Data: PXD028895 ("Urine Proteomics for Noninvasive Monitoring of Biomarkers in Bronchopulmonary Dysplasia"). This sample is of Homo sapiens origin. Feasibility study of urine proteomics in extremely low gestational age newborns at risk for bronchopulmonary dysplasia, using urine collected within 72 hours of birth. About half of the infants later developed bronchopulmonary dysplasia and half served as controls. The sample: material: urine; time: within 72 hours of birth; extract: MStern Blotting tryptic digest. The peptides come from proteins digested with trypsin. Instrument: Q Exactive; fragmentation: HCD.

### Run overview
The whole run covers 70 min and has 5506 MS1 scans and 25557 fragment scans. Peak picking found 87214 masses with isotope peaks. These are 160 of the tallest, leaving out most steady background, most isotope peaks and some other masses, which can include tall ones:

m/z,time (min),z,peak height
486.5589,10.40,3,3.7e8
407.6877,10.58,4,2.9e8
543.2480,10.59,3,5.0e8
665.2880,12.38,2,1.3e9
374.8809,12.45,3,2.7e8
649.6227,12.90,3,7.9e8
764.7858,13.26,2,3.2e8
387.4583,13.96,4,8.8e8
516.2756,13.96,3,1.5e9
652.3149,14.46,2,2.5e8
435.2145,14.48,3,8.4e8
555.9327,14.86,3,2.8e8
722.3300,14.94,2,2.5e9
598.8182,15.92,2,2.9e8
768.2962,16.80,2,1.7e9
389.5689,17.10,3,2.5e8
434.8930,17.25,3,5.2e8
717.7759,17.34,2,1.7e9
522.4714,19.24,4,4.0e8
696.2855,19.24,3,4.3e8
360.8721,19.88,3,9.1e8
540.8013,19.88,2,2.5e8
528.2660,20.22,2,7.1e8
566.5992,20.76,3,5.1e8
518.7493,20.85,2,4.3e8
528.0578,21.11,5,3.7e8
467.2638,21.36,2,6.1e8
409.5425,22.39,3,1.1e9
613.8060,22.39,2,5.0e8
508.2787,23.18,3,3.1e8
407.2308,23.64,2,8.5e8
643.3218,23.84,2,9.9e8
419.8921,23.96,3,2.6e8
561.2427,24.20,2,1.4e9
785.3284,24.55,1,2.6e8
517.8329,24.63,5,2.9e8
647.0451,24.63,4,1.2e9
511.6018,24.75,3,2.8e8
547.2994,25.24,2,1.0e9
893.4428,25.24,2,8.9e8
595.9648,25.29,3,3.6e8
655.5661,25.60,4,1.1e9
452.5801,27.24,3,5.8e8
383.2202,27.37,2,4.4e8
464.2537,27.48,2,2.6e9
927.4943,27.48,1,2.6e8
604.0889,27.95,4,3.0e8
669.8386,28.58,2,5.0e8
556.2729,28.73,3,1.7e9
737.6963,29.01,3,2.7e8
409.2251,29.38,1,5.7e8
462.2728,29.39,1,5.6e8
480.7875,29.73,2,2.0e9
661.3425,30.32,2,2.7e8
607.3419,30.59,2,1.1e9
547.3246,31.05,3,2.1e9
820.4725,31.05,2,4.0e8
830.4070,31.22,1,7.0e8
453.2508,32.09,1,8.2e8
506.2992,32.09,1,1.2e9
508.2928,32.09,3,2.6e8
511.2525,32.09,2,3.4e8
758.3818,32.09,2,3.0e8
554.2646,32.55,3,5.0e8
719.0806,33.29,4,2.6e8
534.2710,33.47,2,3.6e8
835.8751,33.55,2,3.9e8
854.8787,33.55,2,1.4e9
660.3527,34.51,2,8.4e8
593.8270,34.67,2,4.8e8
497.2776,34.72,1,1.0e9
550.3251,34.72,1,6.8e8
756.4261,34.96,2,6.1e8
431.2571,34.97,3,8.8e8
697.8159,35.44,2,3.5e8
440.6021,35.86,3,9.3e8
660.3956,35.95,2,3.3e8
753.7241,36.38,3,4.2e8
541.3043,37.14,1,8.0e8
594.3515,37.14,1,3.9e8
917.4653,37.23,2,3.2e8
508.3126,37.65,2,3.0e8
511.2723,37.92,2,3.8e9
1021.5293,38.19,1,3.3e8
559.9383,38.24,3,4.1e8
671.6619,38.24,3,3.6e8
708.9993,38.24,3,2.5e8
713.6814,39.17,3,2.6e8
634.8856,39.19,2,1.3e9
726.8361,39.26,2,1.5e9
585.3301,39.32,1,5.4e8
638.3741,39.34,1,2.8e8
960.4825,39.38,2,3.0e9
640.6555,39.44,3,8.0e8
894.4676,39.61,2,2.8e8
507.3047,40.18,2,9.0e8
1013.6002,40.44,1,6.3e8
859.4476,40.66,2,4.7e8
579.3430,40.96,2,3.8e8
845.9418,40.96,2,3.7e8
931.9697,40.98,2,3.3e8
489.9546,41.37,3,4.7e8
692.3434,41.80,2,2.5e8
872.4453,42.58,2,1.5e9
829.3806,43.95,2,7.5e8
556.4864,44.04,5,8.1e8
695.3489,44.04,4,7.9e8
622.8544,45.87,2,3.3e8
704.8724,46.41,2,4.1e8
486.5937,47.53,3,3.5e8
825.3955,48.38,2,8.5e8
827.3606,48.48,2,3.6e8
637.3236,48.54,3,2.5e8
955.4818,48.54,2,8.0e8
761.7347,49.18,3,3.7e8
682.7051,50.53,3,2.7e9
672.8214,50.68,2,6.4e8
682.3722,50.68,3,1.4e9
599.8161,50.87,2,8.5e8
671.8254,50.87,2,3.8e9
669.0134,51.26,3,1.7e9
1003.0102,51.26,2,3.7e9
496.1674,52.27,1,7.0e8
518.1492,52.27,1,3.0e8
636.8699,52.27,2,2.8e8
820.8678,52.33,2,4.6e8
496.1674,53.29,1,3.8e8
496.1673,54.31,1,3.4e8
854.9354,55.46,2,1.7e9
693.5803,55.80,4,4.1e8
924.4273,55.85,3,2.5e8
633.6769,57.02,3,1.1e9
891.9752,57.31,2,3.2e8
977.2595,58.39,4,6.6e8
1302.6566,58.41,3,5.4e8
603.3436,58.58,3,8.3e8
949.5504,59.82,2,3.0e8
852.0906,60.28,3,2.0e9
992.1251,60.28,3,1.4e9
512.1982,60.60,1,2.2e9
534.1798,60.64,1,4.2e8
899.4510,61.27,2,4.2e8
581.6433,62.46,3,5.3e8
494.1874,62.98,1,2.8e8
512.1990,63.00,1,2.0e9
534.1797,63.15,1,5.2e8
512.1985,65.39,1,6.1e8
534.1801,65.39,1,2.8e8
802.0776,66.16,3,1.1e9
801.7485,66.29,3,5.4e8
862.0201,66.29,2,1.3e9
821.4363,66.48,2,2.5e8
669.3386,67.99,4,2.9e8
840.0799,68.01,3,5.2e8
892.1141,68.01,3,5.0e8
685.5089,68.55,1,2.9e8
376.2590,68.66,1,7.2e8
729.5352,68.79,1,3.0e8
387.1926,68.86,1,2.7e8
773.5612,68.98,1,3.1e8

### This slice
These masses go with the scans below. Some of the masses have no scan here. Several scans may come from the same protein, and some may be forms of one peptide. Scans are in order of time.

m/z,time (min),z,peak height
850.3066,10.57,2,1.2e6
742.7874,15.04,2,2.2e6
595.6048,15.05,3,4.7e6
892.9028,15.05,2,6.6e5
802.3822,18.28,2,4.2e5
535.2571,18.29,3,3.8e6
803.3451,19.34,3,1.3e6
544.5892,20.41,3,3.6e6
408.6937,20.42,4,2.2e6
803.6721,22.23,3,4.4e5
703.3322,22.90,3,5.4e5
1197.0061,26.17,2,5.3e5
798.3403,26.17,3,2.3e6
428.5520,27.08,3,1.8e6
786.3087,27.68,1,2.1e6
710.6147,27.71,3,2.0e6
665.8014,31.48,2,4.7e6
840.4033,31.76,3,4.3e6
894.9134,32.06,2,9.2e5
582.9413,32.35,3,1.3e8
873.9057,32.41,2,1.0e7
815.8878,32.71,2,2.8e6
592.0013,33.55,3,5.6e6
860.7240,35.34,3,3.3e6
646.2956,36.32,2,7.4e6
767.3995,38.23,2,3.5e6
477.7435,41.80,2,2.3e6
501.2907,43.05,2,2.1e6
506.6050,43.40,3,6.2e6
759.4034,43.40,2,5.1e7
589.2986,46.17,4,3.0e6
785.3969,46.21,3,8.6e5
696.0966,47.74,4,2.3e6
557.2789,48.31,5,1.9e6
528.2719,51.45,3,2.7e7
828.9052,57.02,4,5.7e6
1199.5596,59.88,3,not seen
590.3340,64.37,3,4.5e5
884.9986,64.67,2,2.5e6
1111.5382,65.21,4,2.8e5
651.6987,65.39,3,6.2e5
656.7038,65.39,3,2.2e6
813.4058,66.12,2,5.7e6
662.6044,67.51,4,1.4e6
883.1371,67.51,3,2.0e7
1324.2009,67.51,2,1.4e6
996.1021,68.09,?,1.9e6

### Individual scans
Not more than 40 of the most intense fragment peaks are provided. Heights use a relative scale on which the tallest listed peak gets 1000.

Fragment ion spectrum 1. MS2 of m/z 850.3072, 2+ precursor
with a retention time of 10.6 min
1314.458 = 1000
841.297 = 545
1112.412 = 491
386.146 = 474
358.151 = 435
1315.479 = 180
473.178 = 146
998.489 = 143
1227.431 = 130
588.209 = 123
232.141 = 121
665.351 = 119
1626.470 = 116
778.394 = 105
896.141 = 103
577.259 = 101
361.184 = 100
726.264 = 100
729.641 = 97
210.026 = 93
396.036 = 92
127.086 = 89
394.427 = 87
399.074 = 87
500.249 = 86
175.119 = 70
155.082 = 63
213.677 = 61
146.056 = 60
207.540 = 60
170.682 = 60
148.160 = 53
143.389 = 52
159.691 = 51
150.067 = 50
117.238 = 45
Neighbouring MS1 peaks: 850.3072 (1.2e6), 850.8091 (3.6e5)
Proposed peptide: (fo)-YGHSDC(cam)C(cam)SQSEEGR [high]
Peak assignments:
mz,ion
1314.458,y11
841.297,precursor-H2O++
1112.412,y9
386.146,b3
358.151,a3
473.178,b4
1227.431,y10
588.209,b5
232.141,y2
577.259,y5
361.184,y3
726.264,y12++
175.119,y1

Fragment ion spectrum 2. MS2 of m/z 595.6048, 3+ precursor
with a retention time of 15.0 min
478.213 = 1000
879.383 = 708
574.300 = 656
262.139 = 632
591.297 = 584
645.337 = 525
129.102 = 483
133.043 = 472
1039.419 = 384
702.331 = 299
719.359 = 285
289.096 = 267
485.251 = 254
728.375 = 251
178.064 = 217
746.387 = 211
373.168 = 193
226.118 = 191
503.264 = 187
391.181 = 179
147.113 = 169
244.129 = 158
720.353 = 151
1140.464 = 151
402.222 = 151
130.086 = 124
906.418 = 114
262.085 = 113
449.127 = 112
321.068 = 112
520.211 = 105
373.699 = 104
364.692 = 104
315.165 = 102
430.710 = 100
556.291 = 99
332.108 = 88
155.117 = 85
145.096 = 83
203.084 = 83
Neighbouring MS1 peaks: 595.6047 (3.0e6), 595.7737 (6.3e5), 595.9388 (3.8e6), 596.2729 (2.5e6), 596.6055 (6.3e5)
Proposed peptide: KMAATAATC(cam)C(cam)QLSEDK [very high]
Peak assignments:
mz,ion
478.213,y4
879.383,y7
574.300,b6
262.139,y2
591.297,y5
645.337,b7
129.102,y1-H2O
133.043,imm C(cam)
1039.419,y8
702.331,y6-NH3
719.359,y6
289.096,int C(cam)Q
485.251,b5-H2O
728.375,b8-H2O
746.387,b8
373.168,y3-H2O
503.264,b5
391.181,y3
147.113,y1
244.129,y2-H2O
1140.464,y9
130.086,y1-NH3
906.418,b9
262.085,int TC(cam)
449.127,int C(cam)C(cam)Q
321.068,int C(cam)C(cam)
520.211,y8++
373.699,b8++
364.692,b8-H2O++
315.165,int AATA
556.291,b6-H2O
332.108,int SED
203.084,int MA

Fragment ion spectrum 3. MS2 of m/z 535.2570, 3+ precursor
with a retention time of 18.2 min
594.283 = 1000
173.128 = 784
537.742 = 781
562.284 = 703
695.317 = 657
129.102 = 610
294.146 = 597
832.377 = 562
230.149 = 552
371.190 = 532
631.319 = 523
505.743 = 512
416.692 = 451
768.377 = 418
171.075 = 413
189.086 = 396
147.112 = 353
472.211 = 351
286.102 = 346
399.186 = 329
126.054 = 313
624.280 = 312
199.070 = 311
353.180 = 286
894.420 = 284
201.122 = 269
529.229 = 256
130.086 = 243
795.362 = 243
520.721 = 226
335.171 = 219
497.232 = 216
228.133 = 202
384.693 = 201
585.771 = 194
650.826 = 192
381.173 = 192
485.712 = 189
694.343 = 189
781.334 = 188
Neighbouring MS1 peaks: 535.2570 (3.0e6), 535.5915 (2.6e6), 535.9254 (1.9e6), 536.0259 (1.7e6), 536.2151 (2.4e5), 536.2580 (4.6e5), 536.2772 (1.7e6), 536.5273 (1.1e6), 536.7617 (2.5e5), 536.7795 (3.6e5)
Proposed peptide: ESSLLNQHAC(cam)AVM(ox)K [very high]
Peak assignments:
mz,ion
594.283,y10++
173.128,int SL-CO
537.742,y9++
562.284,y10-CH4SO++
695.317,y6
129.102,y1-H2O
294.146,y2
832.377,y7
230.149,y2-CH4SO
631.319,y6-CH4SO
505.743,y9-CH4SO++
416.692,y7++
768.377,y7-CH4SO
189.086,a2
147.112,y1
472.211,y8-NH3++
286.102,b3-H2O
399.186,b4-H2O
624.280,y5
199.070,b2-H2O
201.122,int SL
529.229,y9-NH3++
130.086,y1-NH3
228.133,int LN
384.693,y7-CH4SO++
585.771,y10-NH3++
650.826,y11++
694.343,y12++

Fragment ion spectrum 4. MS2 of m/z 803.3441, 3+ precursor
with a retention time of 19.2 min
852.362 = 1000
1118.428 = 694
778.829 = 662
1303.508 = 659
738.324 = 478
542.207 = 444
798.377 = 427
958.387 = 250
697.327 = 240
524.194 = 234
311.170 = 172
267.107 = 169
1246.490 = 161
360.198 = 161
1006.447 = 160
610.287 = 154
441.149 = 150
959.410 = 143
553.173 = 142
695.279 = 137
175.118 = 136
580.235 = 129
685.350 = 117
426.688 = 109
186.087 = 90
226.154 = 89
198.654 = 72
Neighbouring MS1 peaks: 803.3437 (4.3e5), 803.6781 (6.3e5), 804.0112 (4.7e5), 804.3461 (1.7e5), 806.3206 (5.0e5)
Proposed peptide: (carb)-HEMTPVNPGVGQC(cam)C(cam)TSSYANR [moderate]
Peak assignments:
mz,ion
852.362,b7
1118.428,y9
778.829,y14++
1303.508,y11
738.324,b6
542.207,b4
798.377,y7
958.387,y8
697.327,y6
524.194,b4-H2O
311.170,int PVN
1246.490,y10
360.198,y3
1006.447,b9
610.287,y5
441.149,b3
175.118,y1
426.688,b7++
186.087,int GQ

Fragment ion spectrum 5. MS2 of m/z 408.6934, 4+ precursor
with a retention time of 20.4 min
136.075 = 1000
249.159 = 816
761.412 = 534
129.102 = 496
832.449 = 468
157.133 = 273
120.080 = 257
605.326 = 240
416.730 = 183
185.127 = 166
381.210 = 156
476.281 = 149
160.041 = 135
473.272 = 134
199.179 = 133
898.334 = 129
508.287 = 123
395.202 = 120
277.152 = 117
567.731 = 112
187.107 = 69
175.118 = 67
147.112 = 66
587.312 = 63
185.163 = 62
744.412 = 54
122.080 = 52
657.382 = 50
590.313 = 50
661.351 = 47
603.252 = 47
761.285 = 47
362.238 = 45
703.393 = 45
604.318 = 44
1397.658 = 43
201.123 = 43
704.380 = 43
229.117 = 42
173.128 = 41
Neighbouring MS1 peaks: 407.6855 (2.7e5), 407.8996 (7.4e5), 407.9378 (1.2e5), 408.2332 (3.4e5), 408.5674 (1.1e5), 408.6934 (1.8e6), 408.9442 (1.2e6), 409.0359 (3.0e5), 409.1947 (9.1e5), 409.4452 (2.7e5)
Proposed peptide: VLDVAHVHEHC(cam)C(cam)R [high]
Peak assignments:
mz,ion
898.334,y6
567.731,y8++
175.118,y1
185.163,a2
603.252,y9++

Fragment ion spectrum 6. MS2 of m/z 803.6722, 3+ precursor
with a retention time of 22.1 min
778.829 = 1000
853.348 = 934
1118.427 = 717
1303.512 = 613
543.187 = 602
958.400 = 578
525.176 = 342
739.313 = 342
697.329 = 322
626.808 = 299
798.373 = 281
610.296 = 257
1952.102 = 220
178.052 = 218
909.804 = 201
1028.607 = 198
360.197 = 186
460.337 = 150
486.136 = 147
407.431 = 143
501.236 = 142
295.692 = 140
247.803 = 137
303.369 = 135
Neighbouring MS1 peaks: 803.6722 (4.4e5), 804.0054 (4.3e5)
Proposed peptide: (fo)-HEM(ox)TPVNPGVGQC(cam)C(cam)TSSYANR [moderate] / HEM(ox)T(fo)PVNPGVGQC(cam)C(cam)TSSYANR [very low]
Peak assignments (top candidate):
mz,ion
778.829,y14++
853.348,b7
1118.427,y9
1303.512,y11
543.187,b4
958.400,y8
525.176,b4-H2O
739.313,b6
697.329,y6
798.373,y7
610.296,y5
360.197,y3

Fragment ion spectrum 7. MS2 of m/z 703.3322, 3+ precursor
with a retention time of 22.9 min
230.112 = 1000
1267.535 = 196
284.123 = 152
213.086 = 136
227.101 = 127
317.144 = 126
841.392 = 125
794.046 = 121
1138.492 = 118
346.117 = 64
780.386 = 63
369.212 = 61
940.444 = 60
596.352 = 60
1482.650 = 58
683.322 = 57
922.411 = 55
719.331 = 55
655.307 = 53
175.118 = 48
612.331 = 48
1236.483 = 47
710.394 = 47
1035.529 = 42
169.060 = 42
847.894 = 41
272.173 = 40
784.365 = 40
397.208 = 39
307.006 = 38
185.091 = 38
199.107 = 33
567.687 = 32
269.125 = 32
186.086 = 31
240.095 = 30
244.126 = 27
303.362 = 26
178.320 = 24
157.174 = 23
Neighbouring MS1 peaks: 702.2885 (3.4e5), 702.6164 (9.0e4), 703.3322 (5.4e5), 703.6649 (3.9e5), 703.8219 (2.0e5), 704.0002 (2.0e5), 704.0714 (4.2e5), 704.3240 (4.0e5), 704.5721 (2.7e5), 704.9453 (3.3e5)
Proposed peptide: GQC(cam)IIHAENDEKPEGLSPN [high]
Peak assignments:
mz,ion
230.112,y2
1267.535,b11
284.123,int PEG
213.086,y2-NH3
227.101,int PE
317.144,y3
1138.492,b10
346.117,b3
780.386,b7
169.060,b2-NH3
397.208,int PEGL
185.091,int SP
199.107,int PE-CO
186.086,b2

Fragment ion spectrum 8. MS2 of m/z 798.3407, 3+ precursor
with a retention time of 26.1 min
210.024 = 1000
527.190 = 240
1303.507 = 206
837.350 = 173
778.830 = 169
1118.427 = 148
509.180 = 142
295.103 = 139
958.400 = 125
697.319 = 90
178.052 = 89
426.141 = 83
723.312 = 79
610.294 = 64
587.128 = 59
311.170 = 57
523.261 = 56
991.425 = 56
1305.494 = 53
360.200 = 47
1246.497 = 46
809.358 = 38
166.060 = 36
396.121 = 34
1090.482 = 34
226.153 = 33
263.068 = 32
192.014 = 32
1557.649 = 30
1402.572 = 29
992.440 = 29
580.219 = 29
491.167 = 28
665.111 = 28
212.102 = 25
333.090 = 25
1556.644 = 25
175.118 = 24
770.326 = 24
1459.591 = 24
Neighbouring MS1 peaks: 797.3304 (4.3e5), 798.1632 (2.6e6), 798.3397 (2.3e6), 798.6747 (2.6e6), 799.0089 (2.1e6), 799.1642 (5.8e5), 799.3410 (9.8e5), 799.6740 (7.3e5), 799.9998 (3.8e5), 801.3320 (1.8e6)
Proposed peptide: (fo)-HEMTPVNPGVGQC(cam)C(cam)TSSYANR [high]
Peak assignments:
mz,ion
527.190,b4
1303.507,y11
837.350,b7
778.830,y14++
1118.427,y9
509.180,b4-H2O
295.103,b2
958.400,y8
697.319,y6
426.141,b3
723.312,b6
610.294,y5
311.170,int PVN
523.261,y4
991.425,b9
360.200,y3
1246.497,y10
809.358,a7
166.060,b1
1090.482,b10
1557.649,y14 M+1
1402.572,y12
212.102,int NP
1556.644,y14
175.118,y1
770.326,y14-NH3++
1459.591,y13

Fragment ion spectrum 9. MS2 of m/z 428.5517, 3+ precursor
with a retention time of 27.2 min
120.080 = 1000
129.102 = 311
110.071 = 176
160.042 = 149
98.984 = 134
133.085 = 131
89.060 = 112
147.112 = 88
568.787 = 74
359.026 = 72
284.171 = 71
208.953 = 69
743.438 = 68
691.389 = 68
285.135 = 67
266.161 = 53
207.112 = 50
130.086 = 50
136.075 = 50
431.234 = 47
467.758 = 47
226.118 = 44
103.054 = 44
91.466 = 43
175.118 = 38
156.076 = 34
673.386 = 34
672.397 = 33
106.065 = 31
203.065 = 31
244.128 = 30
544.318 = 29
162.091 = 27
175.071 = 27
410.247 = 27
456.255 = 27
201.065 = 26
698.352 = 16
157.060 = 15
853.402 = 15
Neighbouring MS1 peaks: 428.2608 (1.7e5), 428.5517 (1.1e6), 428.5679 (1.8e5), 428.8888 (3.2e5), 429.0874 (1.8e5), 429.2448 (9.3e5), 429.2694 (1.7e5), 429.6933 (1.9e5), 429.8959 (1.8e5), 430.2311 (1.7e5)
Proposed peptide: FSDDKFIFHK [very high]
Peak assignments:
mz,ion
120.080,imm F
129.102,y1-H2O
110.071,imm H
147.112,y1
568.787,y9++
284.171,y2
691.389,y5
285.135,int FH
266.161,y2-H2O
207.112,a2
130.086,y1-NH3
431.234,y3
467.758,y7++
203.065,int SD
244.128,int DK
544.318,y4
175.071,int SD-CO
410.247,y6++
853.402,b7

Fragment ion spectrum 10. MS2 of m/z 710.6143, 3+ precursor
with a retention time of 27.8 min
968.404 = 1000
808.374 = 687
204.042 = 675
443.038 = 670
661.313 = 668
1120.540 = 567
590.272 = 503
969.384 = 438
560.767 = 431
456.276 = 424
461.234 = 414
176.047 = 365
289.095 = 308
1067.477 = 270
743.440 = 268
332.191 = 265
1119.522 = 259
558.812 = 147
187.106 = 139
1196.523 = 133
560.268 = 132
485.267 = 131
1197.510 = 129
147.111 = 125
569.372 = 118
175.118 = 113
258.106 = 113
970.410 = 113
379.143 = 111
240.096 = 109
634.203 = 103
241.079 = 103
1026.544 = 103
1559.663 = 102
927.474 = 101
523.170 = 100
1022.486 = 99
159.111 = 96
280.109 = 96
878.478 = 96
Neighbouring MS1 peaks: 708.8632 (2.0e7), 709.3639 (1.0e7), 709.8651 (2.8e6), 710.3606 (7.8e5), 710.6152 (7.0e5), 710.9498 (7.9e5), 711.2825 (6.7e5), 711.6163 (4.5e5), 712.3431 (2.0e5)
Proposed peptide: (carb)-C(cam)C(cam)QGQEQEVC(cam)FAEEGQK [moderate]
Peak assignments:
mz,ion
968.404,y8
808.374,y7
204.042,b1
661.313,y6
590.272,y5
461.234,y4
176.047,a1
289.095,int C(cam)Q
1067.477,y9
332.191,y3
1196.523,y10
147.111,y1
258.106,int QE
379.143,int C(cam)FA
240.096,int QE-H2O

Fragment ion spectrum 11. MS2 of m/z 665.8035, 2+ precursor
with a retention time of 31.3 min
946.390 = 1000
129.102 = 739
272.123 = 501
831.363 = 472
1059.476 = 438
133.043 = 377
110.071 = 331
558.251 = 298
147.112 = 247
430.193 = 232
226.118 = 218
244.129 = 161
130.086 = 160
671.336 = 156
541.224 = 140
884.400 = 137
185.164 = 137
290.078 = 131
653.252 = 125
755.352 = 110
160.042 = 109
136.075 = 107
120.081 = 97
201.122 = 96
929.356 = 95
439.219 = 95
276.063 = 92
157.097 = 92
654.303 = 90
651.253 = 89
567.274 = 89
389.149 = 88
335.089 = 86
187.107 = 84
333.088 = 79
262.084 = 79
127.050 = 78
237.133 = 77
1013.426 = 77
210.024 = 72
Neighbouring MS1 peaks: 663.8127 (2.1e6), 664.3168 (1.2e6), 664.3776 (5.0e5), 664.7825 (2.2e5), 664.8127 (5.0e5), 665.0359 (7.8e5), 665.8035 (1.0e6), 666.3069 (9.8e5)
Proposed peptide: GDVLDC(cam)LQD(-h2o)GEK [moderate] / GDVLDC(cam)LQDGE(-h2o)K [very low]
Peak assignments (top candidate):
mz,ion
946.390,y8
129.102,y1-H2O
272.123,b3
831.363,y7
1059.476,y9
133.043,imm C(cam)
558.251,y5
147.112,y1
430.193,y4
244.129,a3
130.086,y1-NH3
671.336,y6
541.224,y5-NH3
929.356,y8-NH3
276.063,int DC(cam)
654.303,y6-NH3
389.149,int LDC(cam)

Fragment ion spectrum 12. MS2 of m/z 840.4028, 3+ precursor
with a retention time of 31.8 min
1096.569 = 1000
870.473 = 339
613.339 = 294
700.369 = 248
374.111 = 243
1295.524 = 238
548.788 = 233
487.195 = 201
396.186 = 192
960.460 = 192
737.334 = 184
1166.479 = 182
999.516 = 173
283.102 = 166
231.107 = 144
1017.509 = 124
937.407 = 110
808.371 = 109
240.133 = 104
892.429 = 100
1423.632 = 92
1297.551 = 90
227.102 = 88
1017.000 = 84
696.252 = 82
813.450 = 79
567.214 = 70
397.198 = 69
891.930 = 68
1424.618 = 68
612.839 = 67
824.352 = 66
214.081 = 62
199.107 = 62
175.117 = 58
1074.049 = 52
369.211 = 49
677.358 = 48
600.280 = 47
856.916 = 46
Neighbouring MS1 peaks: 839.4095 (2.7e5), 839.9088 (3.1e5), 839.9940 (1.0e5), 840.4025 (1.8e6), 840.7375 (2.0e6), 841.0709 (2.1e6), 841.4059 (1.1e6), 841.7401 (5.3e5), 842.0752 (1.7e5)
Proposed peptide: (fo)-GQC(cam)IIHAENDEKPEGLSPNLNR [high]
Peak assignments:
mz,ion
1096.569,y10
870.473,y8
613.339,y5
700.369,y6
374.111,b3
1295.524,b11
548.788,y10++
487.195,b4
960.460,y17++
737.334,b6
1166.479,b10
999.516,y9
1017.509,y18++ M+1
937.407,b8
808.371,b7
892.429,y16++ M+1
1423.632,b12
227.102,int PE
1017.000,y18++
813.450,y7
891.930,y16++
612.839,y11++
214.081,b2
199.107,int PE-CO
175.117,y1
677.358,y12++
600.280,b5

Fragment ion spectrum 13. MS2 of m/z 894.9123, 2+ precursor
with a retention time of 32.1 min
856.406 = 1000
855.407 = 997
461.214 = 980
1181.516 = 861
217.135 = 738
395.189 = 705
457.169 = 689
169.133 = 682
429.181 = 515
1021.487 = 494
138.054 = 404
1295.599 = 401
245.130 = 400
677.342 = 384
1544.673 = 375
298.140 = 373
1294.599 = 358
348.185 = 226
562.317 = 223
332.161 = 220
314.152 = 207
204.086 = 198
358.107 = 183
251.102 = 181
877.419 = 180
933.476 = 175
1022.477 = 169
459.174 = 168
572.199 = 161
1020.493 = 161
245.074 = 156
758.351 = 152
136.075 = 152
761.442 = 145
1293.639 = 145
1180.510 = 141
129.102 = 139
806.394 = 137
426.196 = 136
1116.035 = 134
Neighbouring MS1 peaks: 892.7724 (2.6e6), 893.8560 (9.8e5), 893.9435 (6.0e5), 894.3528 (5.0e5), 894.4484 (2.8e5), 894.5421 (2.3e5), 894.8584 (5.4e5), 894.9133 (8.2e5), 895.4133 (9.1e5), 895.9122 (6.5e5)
Proposed peptide: IMSYIC(cam)SQQ(deam)DTLSNK [high] / IMSYIC(cam)SQ(deam)QDTLSNK [very low]
Peak assignments (top candidate):
mz,ion
1181.516,y10
217.135,a2
395.189,y7-NH3++
1021.487,y9
1295.599,y11 M+1
245.130,b2
677.342,y6
1544.673,y13
1294.599,y11
348.185,y3
562.317,y5
332.161,b3
314.152,b3-H2O
136.075,imm Y
129.102,y1-H2O
806.394,y7

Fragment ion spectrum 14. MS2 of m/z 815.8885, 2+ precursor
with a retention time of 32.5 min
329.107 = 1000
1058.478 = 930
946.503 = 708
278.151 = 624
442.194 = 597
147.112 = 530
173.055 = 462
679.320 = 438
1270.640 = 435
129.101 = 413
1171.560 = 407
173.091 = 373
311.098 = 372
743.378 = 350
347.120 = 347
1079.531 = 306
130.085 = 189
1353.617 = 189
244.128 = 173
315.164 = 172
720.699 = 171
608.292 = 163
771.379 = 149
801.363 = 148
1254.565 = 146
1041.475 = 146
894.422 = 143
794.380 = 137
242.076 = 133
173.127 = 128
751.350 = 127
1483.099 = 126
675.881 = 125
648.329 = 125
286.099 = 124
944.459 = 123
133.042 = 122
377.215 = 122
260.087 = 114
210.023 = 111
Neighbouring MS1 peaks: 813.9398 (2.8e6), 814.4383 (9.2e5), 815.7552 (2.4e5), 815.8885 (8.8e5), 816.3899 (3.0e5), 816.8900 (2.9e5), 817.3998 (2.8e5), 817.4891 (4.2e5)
Proposed peptide: (carb)-ESSLLNQHAC(cam)AVMK [high]
Peak assignments:
mz,ion
329.107,b3-H2O
1058.478,y9
278.151,y2
442.194,b4-H2O
147.112,y1
173.055,b1
679.320,y6
129.101,y1-H2O
1171.560,y10
347.120,b3
130.085,y1-NH3
1353.617,b12
608.292,y5
1254.565,b11
1041.475,y9-NH3
242.076,b2-H2O
944.459,y8
133.042,imm C(cam)
377.215,y3
260.087,b2

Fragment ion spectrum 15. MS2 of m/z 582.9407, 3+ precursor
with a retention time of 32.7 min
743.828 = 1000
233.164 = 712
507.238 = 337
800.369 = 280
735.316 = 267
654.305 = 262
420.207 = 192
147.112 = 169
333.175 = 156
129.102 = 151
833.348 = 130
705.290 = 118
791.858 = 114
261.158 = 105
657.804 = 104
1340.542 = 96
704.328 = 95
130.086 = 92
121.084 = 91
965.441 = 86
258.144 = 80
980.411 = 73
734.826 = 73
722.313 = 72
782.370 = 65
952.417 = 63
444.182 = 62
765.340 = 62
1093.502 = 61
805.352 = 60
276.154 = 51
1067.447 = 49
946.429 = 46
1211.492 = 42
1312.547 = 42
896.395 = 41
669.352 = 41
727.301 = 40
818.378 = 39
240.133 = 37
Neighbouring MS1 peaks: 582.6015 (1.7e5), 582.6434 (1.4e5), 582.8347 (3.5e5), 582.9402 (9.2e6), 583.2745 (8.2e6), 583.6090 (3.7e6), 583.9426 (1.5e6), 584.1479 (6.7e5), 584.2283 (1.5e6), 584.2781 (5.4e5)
Proposed peptide: FLGDRDFNQFSSGEK [very high]
Peak assignments:
mz,ion
743.828,y13++
233.164,a2
507.238,y5
800.369,y14++
735.316,y13-NH3++
654.305,y6
420.207,y4
147.112,y1
333.175,y3
129.102,y1-H2O
261.158,b2
657.804,y11++
704.328,b6
130.086,y1-NH3
965.441,b8
258.144,y2-H2O
734.826,y13-H2O++
782.370,y7
444.182,int GDRD
765.340,y7-NH3
1093.502,b9
276.154,y2

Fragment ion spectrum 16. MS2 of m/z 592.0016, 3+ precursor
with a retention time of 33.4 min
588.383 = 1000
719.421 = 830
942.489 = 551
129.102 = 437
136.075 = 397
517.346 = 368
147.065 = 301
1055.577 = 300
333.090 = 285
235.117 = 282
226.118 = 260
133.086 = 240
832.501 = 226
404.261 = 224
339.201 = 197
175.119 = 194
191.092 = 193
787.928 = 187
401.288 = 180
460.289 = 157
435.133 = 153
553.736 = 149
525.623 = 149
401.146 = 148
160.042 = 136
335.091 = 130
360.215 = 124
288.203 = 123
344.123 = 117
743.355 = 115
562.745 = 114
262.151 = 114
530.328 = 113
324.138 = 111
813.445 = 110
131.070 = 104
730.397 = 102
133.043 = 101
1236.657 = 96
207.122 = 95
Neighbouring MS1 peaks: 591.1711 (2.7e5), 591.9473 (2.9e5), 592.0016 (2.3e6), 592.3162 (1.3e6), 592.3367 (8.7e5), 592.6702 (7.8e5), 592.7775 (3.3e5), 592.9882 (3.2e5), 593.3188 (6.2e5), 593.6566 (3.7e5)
Proposed peptide: KAPQLTSSELMAITRK [very high]
Peak assignments:
mz,ion
588.383,y5
719.421,y6
942.489,b9
129.102,y1-H2O
517.346,y4
1055.577,b10
226.118,int PQ
832.501,y7
404.261,y3
339.201,int PQL
787.928,y14++
525.623,y14+++
360.215,y6++
813.445,b8
730.397,y13-H2O++
1236.657,y11

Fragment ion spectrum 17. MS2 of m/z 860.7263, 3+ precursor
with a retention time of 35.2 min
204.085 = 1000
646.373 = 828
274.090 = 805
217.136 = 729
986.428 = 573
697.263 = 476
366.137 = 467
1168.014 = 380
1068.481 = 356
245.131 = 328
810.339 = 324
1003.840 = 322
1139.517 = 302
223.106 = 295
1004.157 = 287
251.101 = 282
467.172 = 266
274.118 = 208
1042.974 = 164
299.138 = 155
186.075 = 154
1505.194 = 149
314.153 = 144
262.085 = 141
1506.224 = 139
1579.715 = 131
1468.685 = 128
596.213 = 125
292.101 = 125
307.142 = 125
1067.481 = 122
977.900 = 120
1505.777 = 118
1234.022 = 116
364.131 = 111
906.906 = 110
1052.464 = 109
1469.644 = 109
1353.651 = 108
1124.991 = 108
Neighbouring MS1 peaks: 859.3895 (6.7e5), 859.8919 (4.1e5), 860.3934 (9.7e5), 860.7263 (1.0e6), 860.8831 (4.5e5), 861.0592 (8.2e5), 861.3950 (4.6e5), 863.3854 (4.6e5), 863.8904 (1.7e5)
Proposed peptide: IMSYIC(cam)SQQDTLSNKITEC(cam)C(cam)K as its M+1 isotope [very high]
Peak assignments:
mz,ion
217.136,a2
986.428,y16++
697.263,y5
1168.014,y19++
245.131,b2
810.339,y6
1139.517,y9
223.106,int SY-CO
251.101,int SY
467.172,y3
1042.974,y17++
314.153,b3-H2O
1579.715,y13-NH3
1468.685,y12
596.213,y4
307.142,y2
977.900,y16-NH3++
1353.651,y11

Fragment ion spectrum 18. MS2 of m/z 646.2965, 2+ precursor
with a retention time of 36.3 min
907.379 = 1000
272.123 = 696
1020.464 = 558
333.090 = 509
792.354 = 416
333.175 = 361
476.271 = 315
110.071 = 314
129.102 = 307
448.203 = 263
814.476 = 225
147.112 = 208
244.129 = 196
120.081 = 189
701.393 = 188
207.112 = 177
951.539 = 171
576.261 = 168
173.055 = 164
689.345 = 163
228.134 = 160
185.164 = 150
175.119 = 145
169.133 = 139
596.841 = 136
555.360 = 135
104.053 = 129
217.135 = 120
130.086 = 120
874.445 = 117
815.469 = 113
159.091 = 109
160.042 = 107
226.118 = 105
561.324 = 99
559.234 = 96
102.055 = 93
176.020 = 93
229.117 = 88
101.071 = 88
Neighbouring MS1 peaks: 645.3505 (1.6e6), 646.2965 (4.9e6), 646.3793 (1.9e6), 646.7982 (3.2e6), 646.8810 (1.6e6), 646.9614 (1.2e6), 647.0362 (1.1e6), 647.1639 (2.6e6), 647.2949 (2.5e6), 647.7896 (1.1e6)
Proposed peptide: GDVLDCLQDGEK [very high]
Peak assignments:
mz,ion
907.379,y8
272.123,b3
1020.464,y9
792.354,y7
333.175,y3
129.102,y1-H2O
448.203,y4
147.112,y1
244.129,a3
576.261,y5
173.055,b2
689.345,y6
130.086,y1-NH3
559.234,y5-NH3
102.055,imm E
229.117,int LD
101.071,imm Q

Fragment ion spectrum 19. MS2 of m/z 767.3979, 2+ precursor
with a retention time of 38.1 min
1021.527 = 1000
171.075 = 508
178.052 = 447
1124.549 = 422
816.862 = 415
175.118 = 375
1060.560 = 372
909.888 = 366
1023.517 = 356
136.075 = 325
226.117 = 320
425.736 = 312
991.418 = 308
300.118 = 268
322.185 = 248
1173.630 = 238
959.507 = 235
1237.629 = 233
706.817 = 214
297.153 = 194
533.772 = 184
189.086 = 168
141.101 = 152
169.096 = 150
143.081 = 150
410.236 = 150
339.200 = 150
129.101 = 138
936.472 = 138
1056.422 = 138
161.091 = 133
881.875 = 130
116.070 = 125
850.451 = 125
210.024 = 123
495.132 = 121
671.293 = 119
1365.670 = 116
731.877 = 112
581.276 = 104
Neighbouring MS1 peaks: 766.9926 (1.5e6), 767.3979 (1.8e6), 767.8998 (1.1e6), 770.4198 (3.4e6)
Proposed peptide: APQLTSSELM(ox)AITR [very high]
Peak assignments:
mz,ion
1124.549,y10
175.118,y1
1060.560,y10-CH4SO
1023.517,y9
1173.630,y11-CH4SO
959.507,y9-CH4SO
1237.629,y11
297.153,b3
141.101,a2
169.096,b2
410.236,b4
339.200,int PQL
936.472,y8
1365.670,y12
731.877,y13++

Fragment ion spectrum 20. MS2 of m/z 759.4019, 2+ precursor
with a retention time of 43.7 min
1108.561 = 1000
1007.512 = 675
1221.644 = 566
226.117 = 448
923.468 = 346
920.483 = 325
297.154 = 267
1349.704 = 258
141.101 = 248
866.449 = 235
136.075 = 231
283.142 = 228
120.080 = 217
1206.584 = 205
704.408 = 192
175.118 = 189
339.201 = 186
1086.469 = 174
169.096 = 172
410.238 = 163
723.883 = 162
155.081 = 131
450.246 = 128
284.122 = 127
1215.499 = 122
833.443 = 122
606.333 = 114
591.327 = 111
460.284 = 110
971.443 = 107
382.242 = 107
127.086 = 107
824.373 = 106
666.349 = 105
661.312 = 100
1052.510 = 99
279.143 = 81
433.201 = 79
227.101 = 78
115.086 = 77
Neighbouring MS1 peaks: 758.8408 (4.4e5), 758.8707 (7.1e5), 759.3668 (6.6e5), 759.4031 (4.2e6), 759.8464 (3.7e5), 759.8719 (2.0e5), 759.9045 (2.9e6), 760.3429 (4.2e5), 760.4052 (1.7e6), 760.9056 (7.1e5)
Relative to scan 19, this peptide measures about 15.99 Da lighter. The peaks in common include that scan's b2, b3, b4 and y1. Moved by the same mass: scan 19's y8 to 920.483, y9 to 1007.512, y10 to 1108.561, y11 to 1221.644, y12 to 1349.704.
Proposed peptide: APQLTSSELMAITR [very high]
Peak assignments:
mz,ion
1108.561,y10
1007.512,y9
1221.644,y11
226.117,int PQ
920.483,y8
297.154,b3
1349.704,y12
141.101,a2
704.408,y6
175.118,y1
339.201,int PQL
169.096,b2
410.238,b4
723.883,y13++
833.443,y7
591.327,y5
460.284,y4
382.242,a4
666.349,y12-H2O++
279.143,b3-H2O
Apparently also in the isolation window: TSLEDFYLDEER, 2+, precursor 758.84. Ions: y3 433.201, y5 661.312, y6 824.373, y7 971.443, y8 1086.469

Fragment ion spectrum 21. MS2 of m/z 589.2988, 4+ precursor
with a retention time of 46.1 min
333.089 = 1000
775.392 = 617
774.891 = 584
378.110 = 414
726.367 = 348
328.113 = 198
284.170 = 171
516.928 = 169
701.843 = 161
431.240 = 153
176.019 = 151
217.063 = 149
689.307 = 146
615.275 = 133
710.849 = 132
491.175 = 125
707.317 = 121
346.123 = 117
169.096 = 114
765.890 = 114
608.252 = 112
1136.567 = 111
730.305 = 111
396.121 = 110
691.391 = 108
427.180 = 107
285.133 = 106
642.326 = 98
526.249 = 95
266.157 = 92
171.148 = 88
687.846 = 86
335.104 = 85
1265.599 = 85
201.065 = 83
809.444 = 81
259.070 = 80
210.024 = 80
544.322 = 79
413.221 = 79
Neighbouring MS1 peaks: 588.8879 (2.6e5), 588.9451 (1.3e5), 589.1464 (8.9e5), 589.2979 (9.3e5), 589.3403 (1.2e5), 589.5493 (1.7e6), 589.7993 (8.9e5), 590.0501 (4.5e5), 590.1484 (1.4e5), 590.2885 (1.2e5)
Relative to scan 9, the neutral mass is about 1070.53 Da heavier. The peaks in common include that scan's y2, y3, y4 and y5.
Proposed peptide: VVDETYVPPAFSDDKFIFHK [high]
Peak assignments:
mz,ion
775.392,y13++ M+1
774.891,y13++
726.367,y12++
328.113,int DET-H2O
284.170,y2
516.928,y13+++
431.240,y3
689.307,b6-H2O
615.275,int PPAFSD
707.317,b6
346.123,int DET
765.890,y13-H2O++
1136.567,y9
691.391,y5
642.326,y10++
526.249,b5-H2O
171.148,a2
544.322,y4

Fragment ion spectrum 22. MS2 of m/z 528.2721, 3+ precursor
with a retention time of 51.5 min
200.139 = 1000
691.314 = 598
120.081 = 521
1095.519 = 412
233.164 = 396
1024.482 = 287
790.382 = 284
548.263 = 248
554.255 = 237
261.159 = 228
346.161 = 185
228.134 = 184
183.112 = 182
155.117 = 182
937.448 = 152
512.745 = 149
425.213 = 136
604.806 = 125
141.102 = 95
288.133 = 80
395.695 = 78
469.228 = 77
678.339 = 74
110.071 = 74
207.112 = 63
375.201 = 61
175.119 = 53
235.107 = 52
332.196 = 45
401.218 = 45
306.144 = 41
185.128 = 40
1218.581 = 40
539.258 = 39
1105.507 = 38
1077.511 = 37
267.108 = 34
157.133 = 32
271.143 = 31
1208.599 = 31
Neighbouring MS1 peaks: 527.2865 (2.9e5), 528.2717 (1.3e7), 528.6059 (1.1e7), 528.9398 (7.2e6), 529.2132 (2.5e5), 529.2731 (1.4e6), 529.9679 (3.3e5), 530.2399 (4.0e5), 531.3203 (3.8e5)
Proposed peptide: NIFLASFVHEYSR [very high]
Peak assignments:
mz,ion
200.139,a2
691.314,y5
120.081,imm F
1095.519,y9
233.164,int IF-CO
1024.482,y8
790.382,y6
548.263,y9++
554.255,y4
261.159,int IF
346.161,y5++
228.134,b2
937.448,y7
512.745,y8++
425.213,y3
604.806,y10++
288.133,int ASF-H2O
395.695,y6++
469.228,y7++
678.339,y11++
110.071,imm H
207.112,int SF-CO
375.201,b3
175.119,y1
235.107,int SF
332.196,int FLA
306.144,int ASF
185.128,int LA
539.258,y9-H2O++
1077.511,y9-H2O
267.108,int HE
157.133,int LA-CO
1208.599,y10

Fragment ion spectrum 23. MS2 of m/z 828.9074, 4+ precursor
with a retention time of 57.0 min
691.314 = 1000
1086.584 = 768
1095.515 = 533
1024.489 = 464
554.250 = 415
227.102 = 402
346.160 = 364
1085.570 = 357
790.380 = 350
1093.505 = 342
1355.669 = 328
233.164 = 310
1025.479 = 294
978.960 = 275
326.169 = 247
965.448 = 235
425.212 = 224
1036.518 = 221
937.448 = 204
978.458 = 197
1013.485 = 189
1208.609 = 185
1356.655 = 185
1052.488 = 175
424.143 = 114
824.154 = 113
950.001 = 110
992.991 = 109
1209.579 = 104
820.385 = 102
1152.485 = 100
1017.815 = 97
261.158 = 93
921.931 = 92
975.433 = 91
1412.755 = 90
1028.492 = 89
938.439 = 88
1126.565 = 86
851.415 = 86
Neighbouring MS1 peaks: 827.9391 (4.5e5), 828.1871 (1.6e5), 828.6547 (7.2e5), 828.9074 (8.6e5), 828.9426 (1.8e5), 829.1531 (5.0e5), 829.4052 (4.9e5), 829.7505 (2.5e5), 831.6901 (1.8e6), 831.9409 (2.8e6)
Proposed peptide: FLGDRDFNQFSSGEKN(deam)IFLASFVHEYSR as its M+1 isotope [low] / FLGDRDFNQFSSGEKNIFLASFVHEYSR as its M+2 isotope [low]
Peak assignments (top candidate):
mz,ion
691.314,y5
1095.515,y9
1024.489,y8
554.250,y4
346.160,y5++
790.380,y6
1093.505,b9
1355.669,y11
233.164,a2
978.960,b17++
965.448,b8
425.212,y3
1036.518,y18++
937.448,y7
1208.609,y10
1052.488,b18++
824.154,precursor-H2O++++
992.991,y17++
1017.815,y26+++
261.158,b2
851.415,b7

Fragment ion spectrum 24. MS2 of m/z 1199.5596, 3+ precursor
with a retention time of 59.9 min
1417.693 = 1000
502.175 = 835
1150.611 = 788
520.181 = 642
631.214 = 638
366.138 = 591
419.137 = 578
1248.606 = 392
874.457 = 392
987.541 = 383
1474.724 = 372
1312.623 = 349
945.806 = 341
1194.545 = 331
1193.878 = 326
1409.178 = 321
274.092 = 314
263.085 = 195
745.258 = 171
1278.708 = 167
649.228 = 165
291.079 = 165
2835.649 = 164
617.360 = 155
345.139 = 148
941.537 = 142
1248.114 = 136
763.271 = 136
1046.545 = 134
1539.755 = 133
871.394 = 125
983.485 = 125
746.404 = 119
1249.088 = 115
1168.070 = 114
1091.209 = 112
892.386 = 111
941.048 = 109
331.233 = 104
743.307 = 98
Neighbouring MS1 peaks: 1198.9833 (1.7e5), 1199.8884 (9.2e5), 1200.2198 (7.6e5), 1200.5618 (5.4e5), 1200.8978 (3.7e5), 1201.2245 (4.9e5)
Proposed peptide: C(pyrocam)FQTENPLEC(cam)QDKGEEELQKYIQESQALAK [moderate]
Peak assignments:
mz,ion
1417.693,y24++
502.175,b4-H2O
1150.611,y10
520.181,b4
631.214,b5-H2O
419.137,b3
1248.606,y21++ M+1
874.457,y8
987.541,y9
1474.724,y25++
1312.623,y22++
1193.878,precursor-NH3+++
1409.178,y24-NH3++
263.085,a2
745.258,b6-H2O
1278.708,y11
649.228,b5
291.079,b2
617.360,y6
345.139,int TEN
1248.114,y21++
763.271,b6
1046.545,y18++
746.404,y7
1168.070,y20++
331.233,y3

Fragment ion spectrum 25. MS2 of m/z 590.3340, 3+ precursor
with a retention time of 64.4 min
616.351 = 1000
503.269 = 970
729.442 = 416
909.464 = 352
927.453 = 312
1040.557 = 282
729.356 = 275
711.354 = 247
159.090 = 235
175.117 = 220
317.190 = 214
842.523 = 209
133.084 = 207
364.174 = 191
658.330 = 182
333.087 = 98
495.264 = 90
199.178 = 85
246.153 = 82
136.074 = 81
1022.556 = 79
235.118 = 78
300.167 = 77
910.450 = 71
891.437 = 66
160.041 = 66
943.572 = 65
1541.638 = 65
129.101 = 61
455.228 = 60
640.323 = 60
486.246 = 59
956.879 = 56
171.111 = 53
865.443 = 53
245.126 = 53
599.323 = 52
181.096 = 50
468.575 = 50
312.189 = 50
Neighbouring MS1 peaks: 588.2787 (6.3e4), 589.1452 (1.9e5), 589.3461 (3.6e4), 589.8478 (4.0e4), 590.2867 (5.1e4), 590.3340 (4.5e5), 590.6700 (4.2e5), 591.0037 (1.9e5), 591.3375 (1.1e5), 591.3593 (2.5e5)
Proposed peptide: HPFLYAPTILLWAAR [very high]
Peak assignments:
mz,ion
616.351,y5
503.269,y4
729.442,y6
909.464,b8-H2O
927.453,b8
1040.557,b9
729.356,b6
711.354,b6-H2O
159.090,imm W
175.117,y1
317.190,y3
842.523,y7
364.174,b3-H2O
658.330,b5
495.264,b4
246.153,y2
136.074,imm Y
1022.556,b9-H2O
235.118,b2
300.167,y3-NH3
943.572,y8
455.228,b8-H2O++
640.323,b5-H2O
486.246,y4-NH3
245.126,int PF
599.323,y5-NH3
312.189,int PTI

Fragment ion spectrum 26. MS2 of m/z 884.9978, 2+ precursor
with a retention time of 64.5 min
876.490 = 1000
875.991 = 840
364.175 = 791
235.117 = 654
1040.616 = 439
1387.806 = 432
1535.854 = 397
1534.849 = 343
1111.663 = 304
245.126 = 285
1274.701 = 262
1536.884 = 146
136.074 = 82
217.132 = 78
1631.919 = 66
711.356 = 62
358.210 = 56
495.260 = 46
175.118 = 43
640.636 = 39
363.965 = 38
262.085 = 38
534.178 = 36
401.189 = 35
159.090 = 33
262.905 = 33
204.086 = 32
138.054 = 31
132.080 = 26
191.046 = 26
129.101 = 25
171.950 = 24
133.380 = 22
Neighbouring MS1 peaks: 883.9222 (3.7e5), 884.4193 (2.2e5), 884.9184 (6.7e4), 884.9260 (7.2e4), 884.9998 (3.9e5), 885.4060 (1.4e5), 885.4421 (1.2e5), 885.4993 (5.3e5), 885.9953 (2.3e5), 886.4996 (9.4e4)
The same neutral mass as scan 25, in a different charge state and at about the same time. Shared peaks include that scan's b2, b4 and y1.
Proposed peptide: HPFLYAPTILLWAAR [very high]
Peak assignments:
mz,ion
876.490,precursor-NH3++
875.991,precursor-H2O++
364.175,b3-H2O
235.117,b2
1040.616,y9
1387.806,y12
1535.854,y13 M+1
1534.849,y13
1111.663,y10
245.126,int PF
1274.701,y11
136.074,imm Y
217.132,int PF-CO
1631.919,y14
711.356,b6-H2O
358.210,int PFL
495.260,b4
175.118,y1
159.090,imm W

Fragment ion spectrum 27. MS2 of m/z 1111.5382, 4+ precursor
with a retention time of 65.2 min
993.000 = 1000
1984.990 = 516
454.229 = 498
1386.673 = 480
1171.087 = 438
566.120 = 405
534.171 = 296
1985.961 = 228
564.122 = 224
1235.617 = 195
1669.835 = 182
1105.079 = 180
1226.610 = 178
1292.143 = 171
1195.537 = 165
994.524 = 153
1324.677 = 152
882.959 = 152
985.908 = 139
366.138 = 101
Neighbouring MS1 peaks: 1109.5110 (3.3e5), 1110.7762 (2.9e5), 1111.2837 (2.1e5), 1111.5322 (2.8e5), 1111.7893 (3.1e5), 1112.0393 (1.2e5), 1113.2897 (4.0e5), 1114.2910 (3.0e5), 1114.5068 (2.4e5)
Proposed peptide: DALTAIEKPTGDEQSSGC(cam)LEN(deam)QLPAFLEELC(cam)HEKEILEK [low] / DALTAIEKPTGDEQSSGC(cam)LENQ(deam)LPAFLEELC(cam)HEKEILEK [very low]
Peak assignments (top candidate):
mz,ion
993.000,y16++
1984.990,y16
454.229,b5-H2O
1171.087,y19++
1235.617,y20++
1669.835,y13
1226.610,y20-H2O++
1292.143,y21++

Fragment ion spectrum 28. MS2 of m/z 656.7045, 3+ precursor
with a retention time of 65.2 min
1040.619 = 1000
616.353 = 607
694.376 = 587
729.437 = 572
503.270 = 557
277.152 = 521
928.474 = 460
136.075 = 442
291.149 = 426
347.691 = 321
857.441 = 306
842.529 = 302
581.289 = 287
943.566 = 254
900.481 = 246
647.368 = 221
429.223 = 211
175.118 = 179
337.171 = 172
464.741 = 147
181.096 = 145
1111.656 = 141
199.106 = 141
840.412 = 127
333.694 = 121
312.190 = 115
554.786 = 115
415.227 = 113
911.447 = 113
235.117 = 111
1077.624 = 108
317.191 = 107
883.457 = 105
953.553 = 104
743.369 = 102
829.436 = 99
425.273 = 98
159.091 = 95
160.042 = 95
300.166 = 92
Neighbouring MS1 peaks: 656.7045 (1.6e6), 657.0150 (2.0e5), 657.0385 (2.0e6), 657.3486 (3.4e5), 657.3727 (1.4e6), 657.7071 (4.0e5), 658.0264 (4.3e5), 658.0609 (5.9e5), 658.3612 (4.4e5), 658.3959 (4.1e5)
Compared with scan 26, the neutral mass is about 199.11 Da heavier. Recurring here: scan 26's y1, y9 and y10. Shifted by that mass: that scan's b4 to 694.376 (b5 here).
Proposed peptide: (carb)-RHPFLYAPTILLWAAR [high]
Peak assignments:
mz,ion
1040.619,y9
616.353,y5
694.376,b5
729.437,y6
503.270,y4
277.152,int LY
928.474,b7
136.075,imm Y
291.149,b4++
347.691,b5++
857.441,b6
581.289,b4
943.566,y8
900.481,a7
429.223,b6++
175.118,y1
337.171,b2
464.741,b7++
181.096,int PT-H2O
1111.656,y10
199.106,int PT
840.412,b6-NH3
312.190,int PTI
554.786,b9-H2O++
911.447,b7-NH3
235.117,int HP
317.191,y3
829.436,a6
425.273,int PTIL
159.091,imm W
300.166,y3-NH3

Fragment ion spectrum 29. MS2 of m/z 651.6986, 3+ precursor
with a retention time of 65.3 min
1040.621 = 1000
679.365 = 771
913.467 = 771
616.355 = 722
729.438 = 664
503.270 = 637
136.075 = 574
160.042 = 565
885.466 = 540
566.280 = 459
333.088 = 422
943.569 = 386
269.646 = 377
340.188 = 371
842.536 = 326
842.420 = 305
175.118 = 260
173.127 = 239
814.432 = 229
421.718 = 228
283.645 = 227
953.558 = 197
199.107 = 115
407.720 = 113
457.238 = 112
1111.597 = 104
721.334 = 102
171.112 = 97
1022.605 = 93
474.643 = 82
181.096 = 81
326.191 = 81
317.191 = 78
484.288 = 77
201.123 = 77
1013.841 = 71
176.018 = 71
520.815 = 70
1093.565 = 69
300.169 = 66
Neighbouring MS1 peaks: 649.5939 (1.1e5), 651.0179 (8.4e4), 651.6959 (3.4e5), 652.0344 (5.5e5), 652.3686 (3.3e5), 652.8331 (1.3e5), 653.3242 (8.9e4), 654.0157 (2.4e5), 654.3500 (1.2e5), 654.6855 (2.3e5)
Compared with scan 28, this peptide measures about 15.02 Da lighter. Recurring here: scan 28's y1, y3, y4, y5, y6, y8 and y9. Moved by the same mass, divided by the ion's charge: scan 28's b4 to 566.280, b4++ to 283.645, b5 to 679.365, b5++ to 340.188, b6 to 842.420.
Proposed peptide: (fo)-RHPFLYAPTILLWAAR [high]
Peak assignments:
mz,ion
1040.621,y9
679.365,b5
913.467,b7
616.355,y5
729.438,y6
503.270,y4
136.075,imm Y
885.466,a7
566.280,b4
943.569,y8
340.188,b5++
842.420,b6
175.118,y1
814.432,a6
421.718,b6++
283.645,b4++
199.107,int PT
457.238,b7++
171.112,int PT-CO
1022.605,y9-H2O
181.096,int PT-H2O
317.191,y3
484.288,int LLWA
520.815,y9++
1093.565,b9-H2O
300.169,y3-NH3

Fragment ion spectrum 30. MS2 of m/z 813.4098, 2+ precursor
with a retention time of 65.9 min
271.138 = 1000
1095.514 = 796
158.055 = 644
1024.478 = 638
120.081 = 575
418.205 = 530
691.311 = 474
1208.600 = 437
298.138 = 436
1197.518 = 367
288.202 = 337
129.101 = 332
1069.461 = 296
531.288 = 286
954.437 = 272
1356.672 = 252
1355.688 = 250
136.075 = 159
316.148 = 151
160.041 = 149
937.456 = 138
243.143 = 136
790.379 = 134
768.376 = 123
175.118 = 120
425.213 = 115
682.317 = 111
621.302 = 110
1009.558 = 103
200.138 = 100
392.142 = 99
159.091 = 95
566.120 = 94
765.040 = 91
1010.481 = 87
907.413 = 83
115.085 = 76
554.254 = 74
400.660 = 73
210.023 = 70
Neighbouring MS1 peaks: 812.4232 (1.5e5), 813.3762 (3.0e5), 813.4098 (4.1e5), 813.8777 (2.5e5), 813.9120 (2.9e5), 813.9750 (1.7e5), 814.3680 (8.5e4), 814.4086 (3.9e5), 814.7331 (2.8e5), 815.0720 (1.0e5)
Compared with scan 22, the neutral mass is about 43.01 Da heavier. Shared peaks include that scan's y1, y3, y4, y5, y6, y8, y9 and y10. Shifted by that mass: that scan's b2 to 271.138, b3 to 418.205.
Proposed peptide: (carb)-NIFLASFVHEYSR [high]
Peak assignments:
mz,ion
271.138,b2
1095.514,y9
158.055,b1
1024.478,y8
120.081,imm F
418.205,b3
691.311,y5
1208.600,y10
531.288,b4
136.075,imm Y
243.143,a2
790.379,y6
175.118,y1
425.213,y3
554.254,y4

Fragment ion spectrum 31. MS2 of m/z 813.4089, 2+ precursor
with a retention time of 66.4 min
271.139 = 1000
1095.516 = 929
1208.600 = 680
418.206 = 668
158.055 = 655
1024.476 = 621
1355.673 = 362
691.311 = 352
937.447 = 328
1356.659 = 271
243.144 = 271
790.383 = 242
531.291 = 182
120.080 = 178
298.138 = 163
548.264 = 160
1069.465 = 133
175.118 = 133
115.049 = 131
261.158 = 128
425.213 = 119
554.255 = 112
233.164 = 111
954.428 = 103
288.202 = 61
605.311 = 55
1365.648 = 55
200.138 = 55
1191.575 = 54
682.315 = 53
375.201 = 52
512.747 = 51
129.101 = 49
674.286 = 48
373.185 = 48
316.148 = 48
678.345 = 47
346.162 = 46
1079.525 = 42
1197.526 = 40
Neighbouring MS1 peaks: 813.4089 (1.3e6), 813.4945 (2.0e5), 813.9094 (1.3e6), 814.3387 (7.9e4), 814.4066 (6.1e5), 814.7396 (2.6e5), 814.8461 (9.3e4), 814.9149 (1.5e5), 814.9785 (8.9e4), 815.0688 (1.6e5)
The same precursor as scan 30. Shared peaks include scan 30's y1, y3, y4, y5, y6, y8, y9 and y10.
Proposed peptide: (carb)-NIFLASFVHEYSR [high]
Peak assignments:
mz,ion
271.139,b2
1095.516,y9
1208.600,y10
418.206,b3
158.055,b1
1024.476,y8
1355.673,y11
691.311,y5
937.447,y7
243.144,a2
790.383,y6
531.291,b4
120.080,imm F
548.264,y9++
175.118,y1
261.158,int IF
425.213,y3
554.255,y4
233.164,int IF-CO
1191.575,y10-NH3
512.747,y8++
674.286,y5-NH3
678.345,y11++

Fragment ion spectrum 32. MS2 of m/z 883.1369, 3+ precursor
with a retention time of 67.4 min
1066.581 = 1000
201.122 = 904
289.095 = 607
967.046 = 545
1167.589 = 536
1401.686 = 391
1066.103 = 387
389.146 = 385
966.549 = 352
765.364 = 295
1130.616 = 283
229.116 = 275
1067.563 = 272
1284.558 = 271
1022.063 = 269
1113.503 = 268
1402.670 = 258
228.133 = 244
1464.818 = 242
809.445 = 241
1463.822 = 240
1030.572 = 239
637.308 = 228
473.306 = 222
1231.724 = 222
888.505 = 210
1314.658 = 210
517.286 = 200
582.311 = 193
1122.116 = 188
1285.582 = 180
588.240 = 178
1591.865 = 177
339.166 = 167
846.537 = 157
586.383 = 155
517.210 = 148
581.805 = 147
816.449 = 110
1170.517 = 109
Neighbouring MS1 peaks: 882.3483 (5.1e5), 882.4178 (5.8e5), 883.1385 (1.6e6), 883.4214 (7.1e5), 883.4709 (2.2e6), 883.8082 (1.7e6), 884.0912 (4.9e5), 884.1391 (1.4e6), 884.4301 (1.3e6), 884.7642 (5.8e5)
Proposed peptide: DLC(cam)QAQGVALQTMKQEFLINLVK [very high]
Peak assignments:
mz,ion
201.122,a2
967.046,y17++ M+1
1066.103,y19++
389.146,b3
966.549,y17++
229.116,b2
1022.063,y18-NH3++
228.133,int GVA
1464.818,y12 M+1
1463.822,y12
1030.572,y18++
473.306,y4
1231.724,y10
888.505,y15++
588.240,b5
1591.865,y13
846.537,y7
586.383,y5
517.210,b4

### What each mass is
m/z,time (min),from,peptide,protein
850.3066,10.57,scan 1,(fo)-YGHSDC(cam)C(cam)SQSEEGR,AFP
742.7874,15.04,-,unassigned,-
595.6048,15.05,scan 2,KMAATAATC(cam)C(cam)QLSEDK,AFP
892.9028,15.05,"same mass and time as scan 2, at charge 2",KMAATAATC(cam)C(cam)QLSEDK,AFP
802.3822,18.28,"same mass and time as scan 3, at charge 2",ESSLLNQHAC(cam)AVM(ox)K,AFP
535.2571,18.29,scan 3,ESSLLNQHAC(cam)AVM(ox)K,AFP
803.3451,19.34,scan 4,(carb)-HEMTPVNPGVGQC(cam)C(cam)TSSYANR (uncertain),"AFP, if the peptide is right"
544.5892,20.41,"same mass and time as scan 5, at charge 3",VLDVAHVHEHC(cam)C(cam)R,AFP
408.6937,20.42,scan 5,VLDVAHVHEHC(cam)C(cam)R,AFP
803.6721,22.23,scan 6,(fo)-HEM(ox)TPVNPGVGQC(cam)C(cam)TSSYANR (site uncertain),AFP
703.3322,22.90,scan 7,GQC(cam)IIHAENDEKPEGLSPN,AFP
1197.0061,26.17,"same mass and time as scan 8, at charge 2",(fo)-HEMTPVNPGVGQC(cam)C(cam)TSSYANR,AFP
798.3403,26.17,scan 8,(fo)-HEMTPVNPGVGQC(cam)C(cam)TSSYANR,AFP
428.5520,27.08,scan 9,FSDDKFIFHK,AFP
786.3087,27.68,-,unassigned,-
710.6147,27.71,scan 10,(carb)-C(cam)C(cam)QGQEQEVC(cam)FAEEGQK (uncertain),"AFP, if the peptide is right"
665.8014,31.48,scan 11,GDVLDC(cam)LQD(-h2o)GEK (site uncertain),AFP
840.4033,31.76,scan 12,(fo)-GQC(cam)IIHAENDEKPEGLSPNLNR,AFP
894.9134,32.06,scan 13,IMSYIC(cam)SQQ(deam)DTLSNK (site uncertain),AFP
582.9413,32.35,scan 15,FLGDRDFNQFSSGEK,AFP
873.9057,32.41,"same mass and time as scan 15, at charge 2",FLGDRDFNQFSSGEK,AFP
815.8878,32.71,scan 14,(carb)-ESSLLNQHAC(cam)AVMK,AFP
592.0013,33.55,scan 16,KAPQLTSSELMAITRK,AFP
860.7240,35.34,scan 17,IMSYIC(cam)SQQDTLSNKITEC(cam)C(cam)K as its M+1 isotope,AFP
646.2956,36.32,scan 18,GDVLDCLQDGEK,AFP
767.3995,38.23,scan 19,APQLTSSELM(ox)AITR,AFP
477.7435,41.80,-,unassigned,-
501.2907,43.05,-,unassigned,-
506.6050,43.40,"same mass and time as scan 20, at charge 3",APQLTSSELMAITR,AFP
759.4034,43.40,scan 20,APQLTSSELMAITR,AFP
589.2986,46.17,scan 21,VVDETYVPPAFSDDKFIFHK,AFP
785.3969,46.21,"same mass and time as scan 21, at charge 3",VVDETYVPPAFSDDKFIFHK,AFP
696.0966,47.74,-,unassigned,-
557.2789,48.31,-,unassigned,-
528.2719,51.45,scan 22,NIFLASFVHEYSR,AFP
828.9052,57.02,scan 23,FLGDRDFNQFSSGEKN(deam)IFLASFVHEYSR as its M+1 isotope (uncertain),AFP
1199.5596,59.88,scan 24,C(pyrocam)FQTENPLEC(cam)QDKGEEELQKYIQESQALAK (uncertain),"AFP, if the peptide is right"
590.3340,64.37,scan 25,HPFLYAPTILLWAAR,AFP
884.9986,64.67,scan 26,HPFLYAPTILLWAAR,AFP
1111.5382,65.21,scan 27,DALTAIEKPTGDEQSSGC(cam)LEN(deam)QLPAFLEELC(cam)HEKEILEK (only a guess),"AFP, if the peptide is right"
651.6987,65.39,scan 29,(fo)-RHPFLYAPTILLWAAR,AFP
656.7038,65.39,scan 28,(carb)-RHPFLYAPTILLWAAR,AFP
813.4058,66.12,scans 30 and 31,(carb)-NIFLASFVHEYSR,AFP
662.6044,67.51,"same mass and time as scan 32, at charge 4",DLC(cam)QAQGVALQTMKQEFLINLVK,AFP
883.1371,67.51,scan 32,DLC(cam)QAQGVALQTMKQEFLINLVK,AFP
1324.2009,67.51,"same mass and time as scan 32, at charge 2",DLC(cam)QAQGVALQTMKQEFLINLVK,AFP
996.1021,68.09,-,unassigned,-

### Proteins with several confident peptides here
- Scans 1, 2, 3, 5, 6, 7, 8, 9, 11, 12, 13, 14, 15, 16, 17, 18, 19, 20, 21, 22, 23, 25, 26, 28, 29, 30, 31 and 32: 20 peptides of Alpha-fetoprotein (AFP, P02771). These scans cover residues 108-121, 169-184, 215-228, 259-304, 311-360, 438-468, 488-508 and 516-558 of its 609 residues. Scans 4, 10, 24 and 27 may belong here too.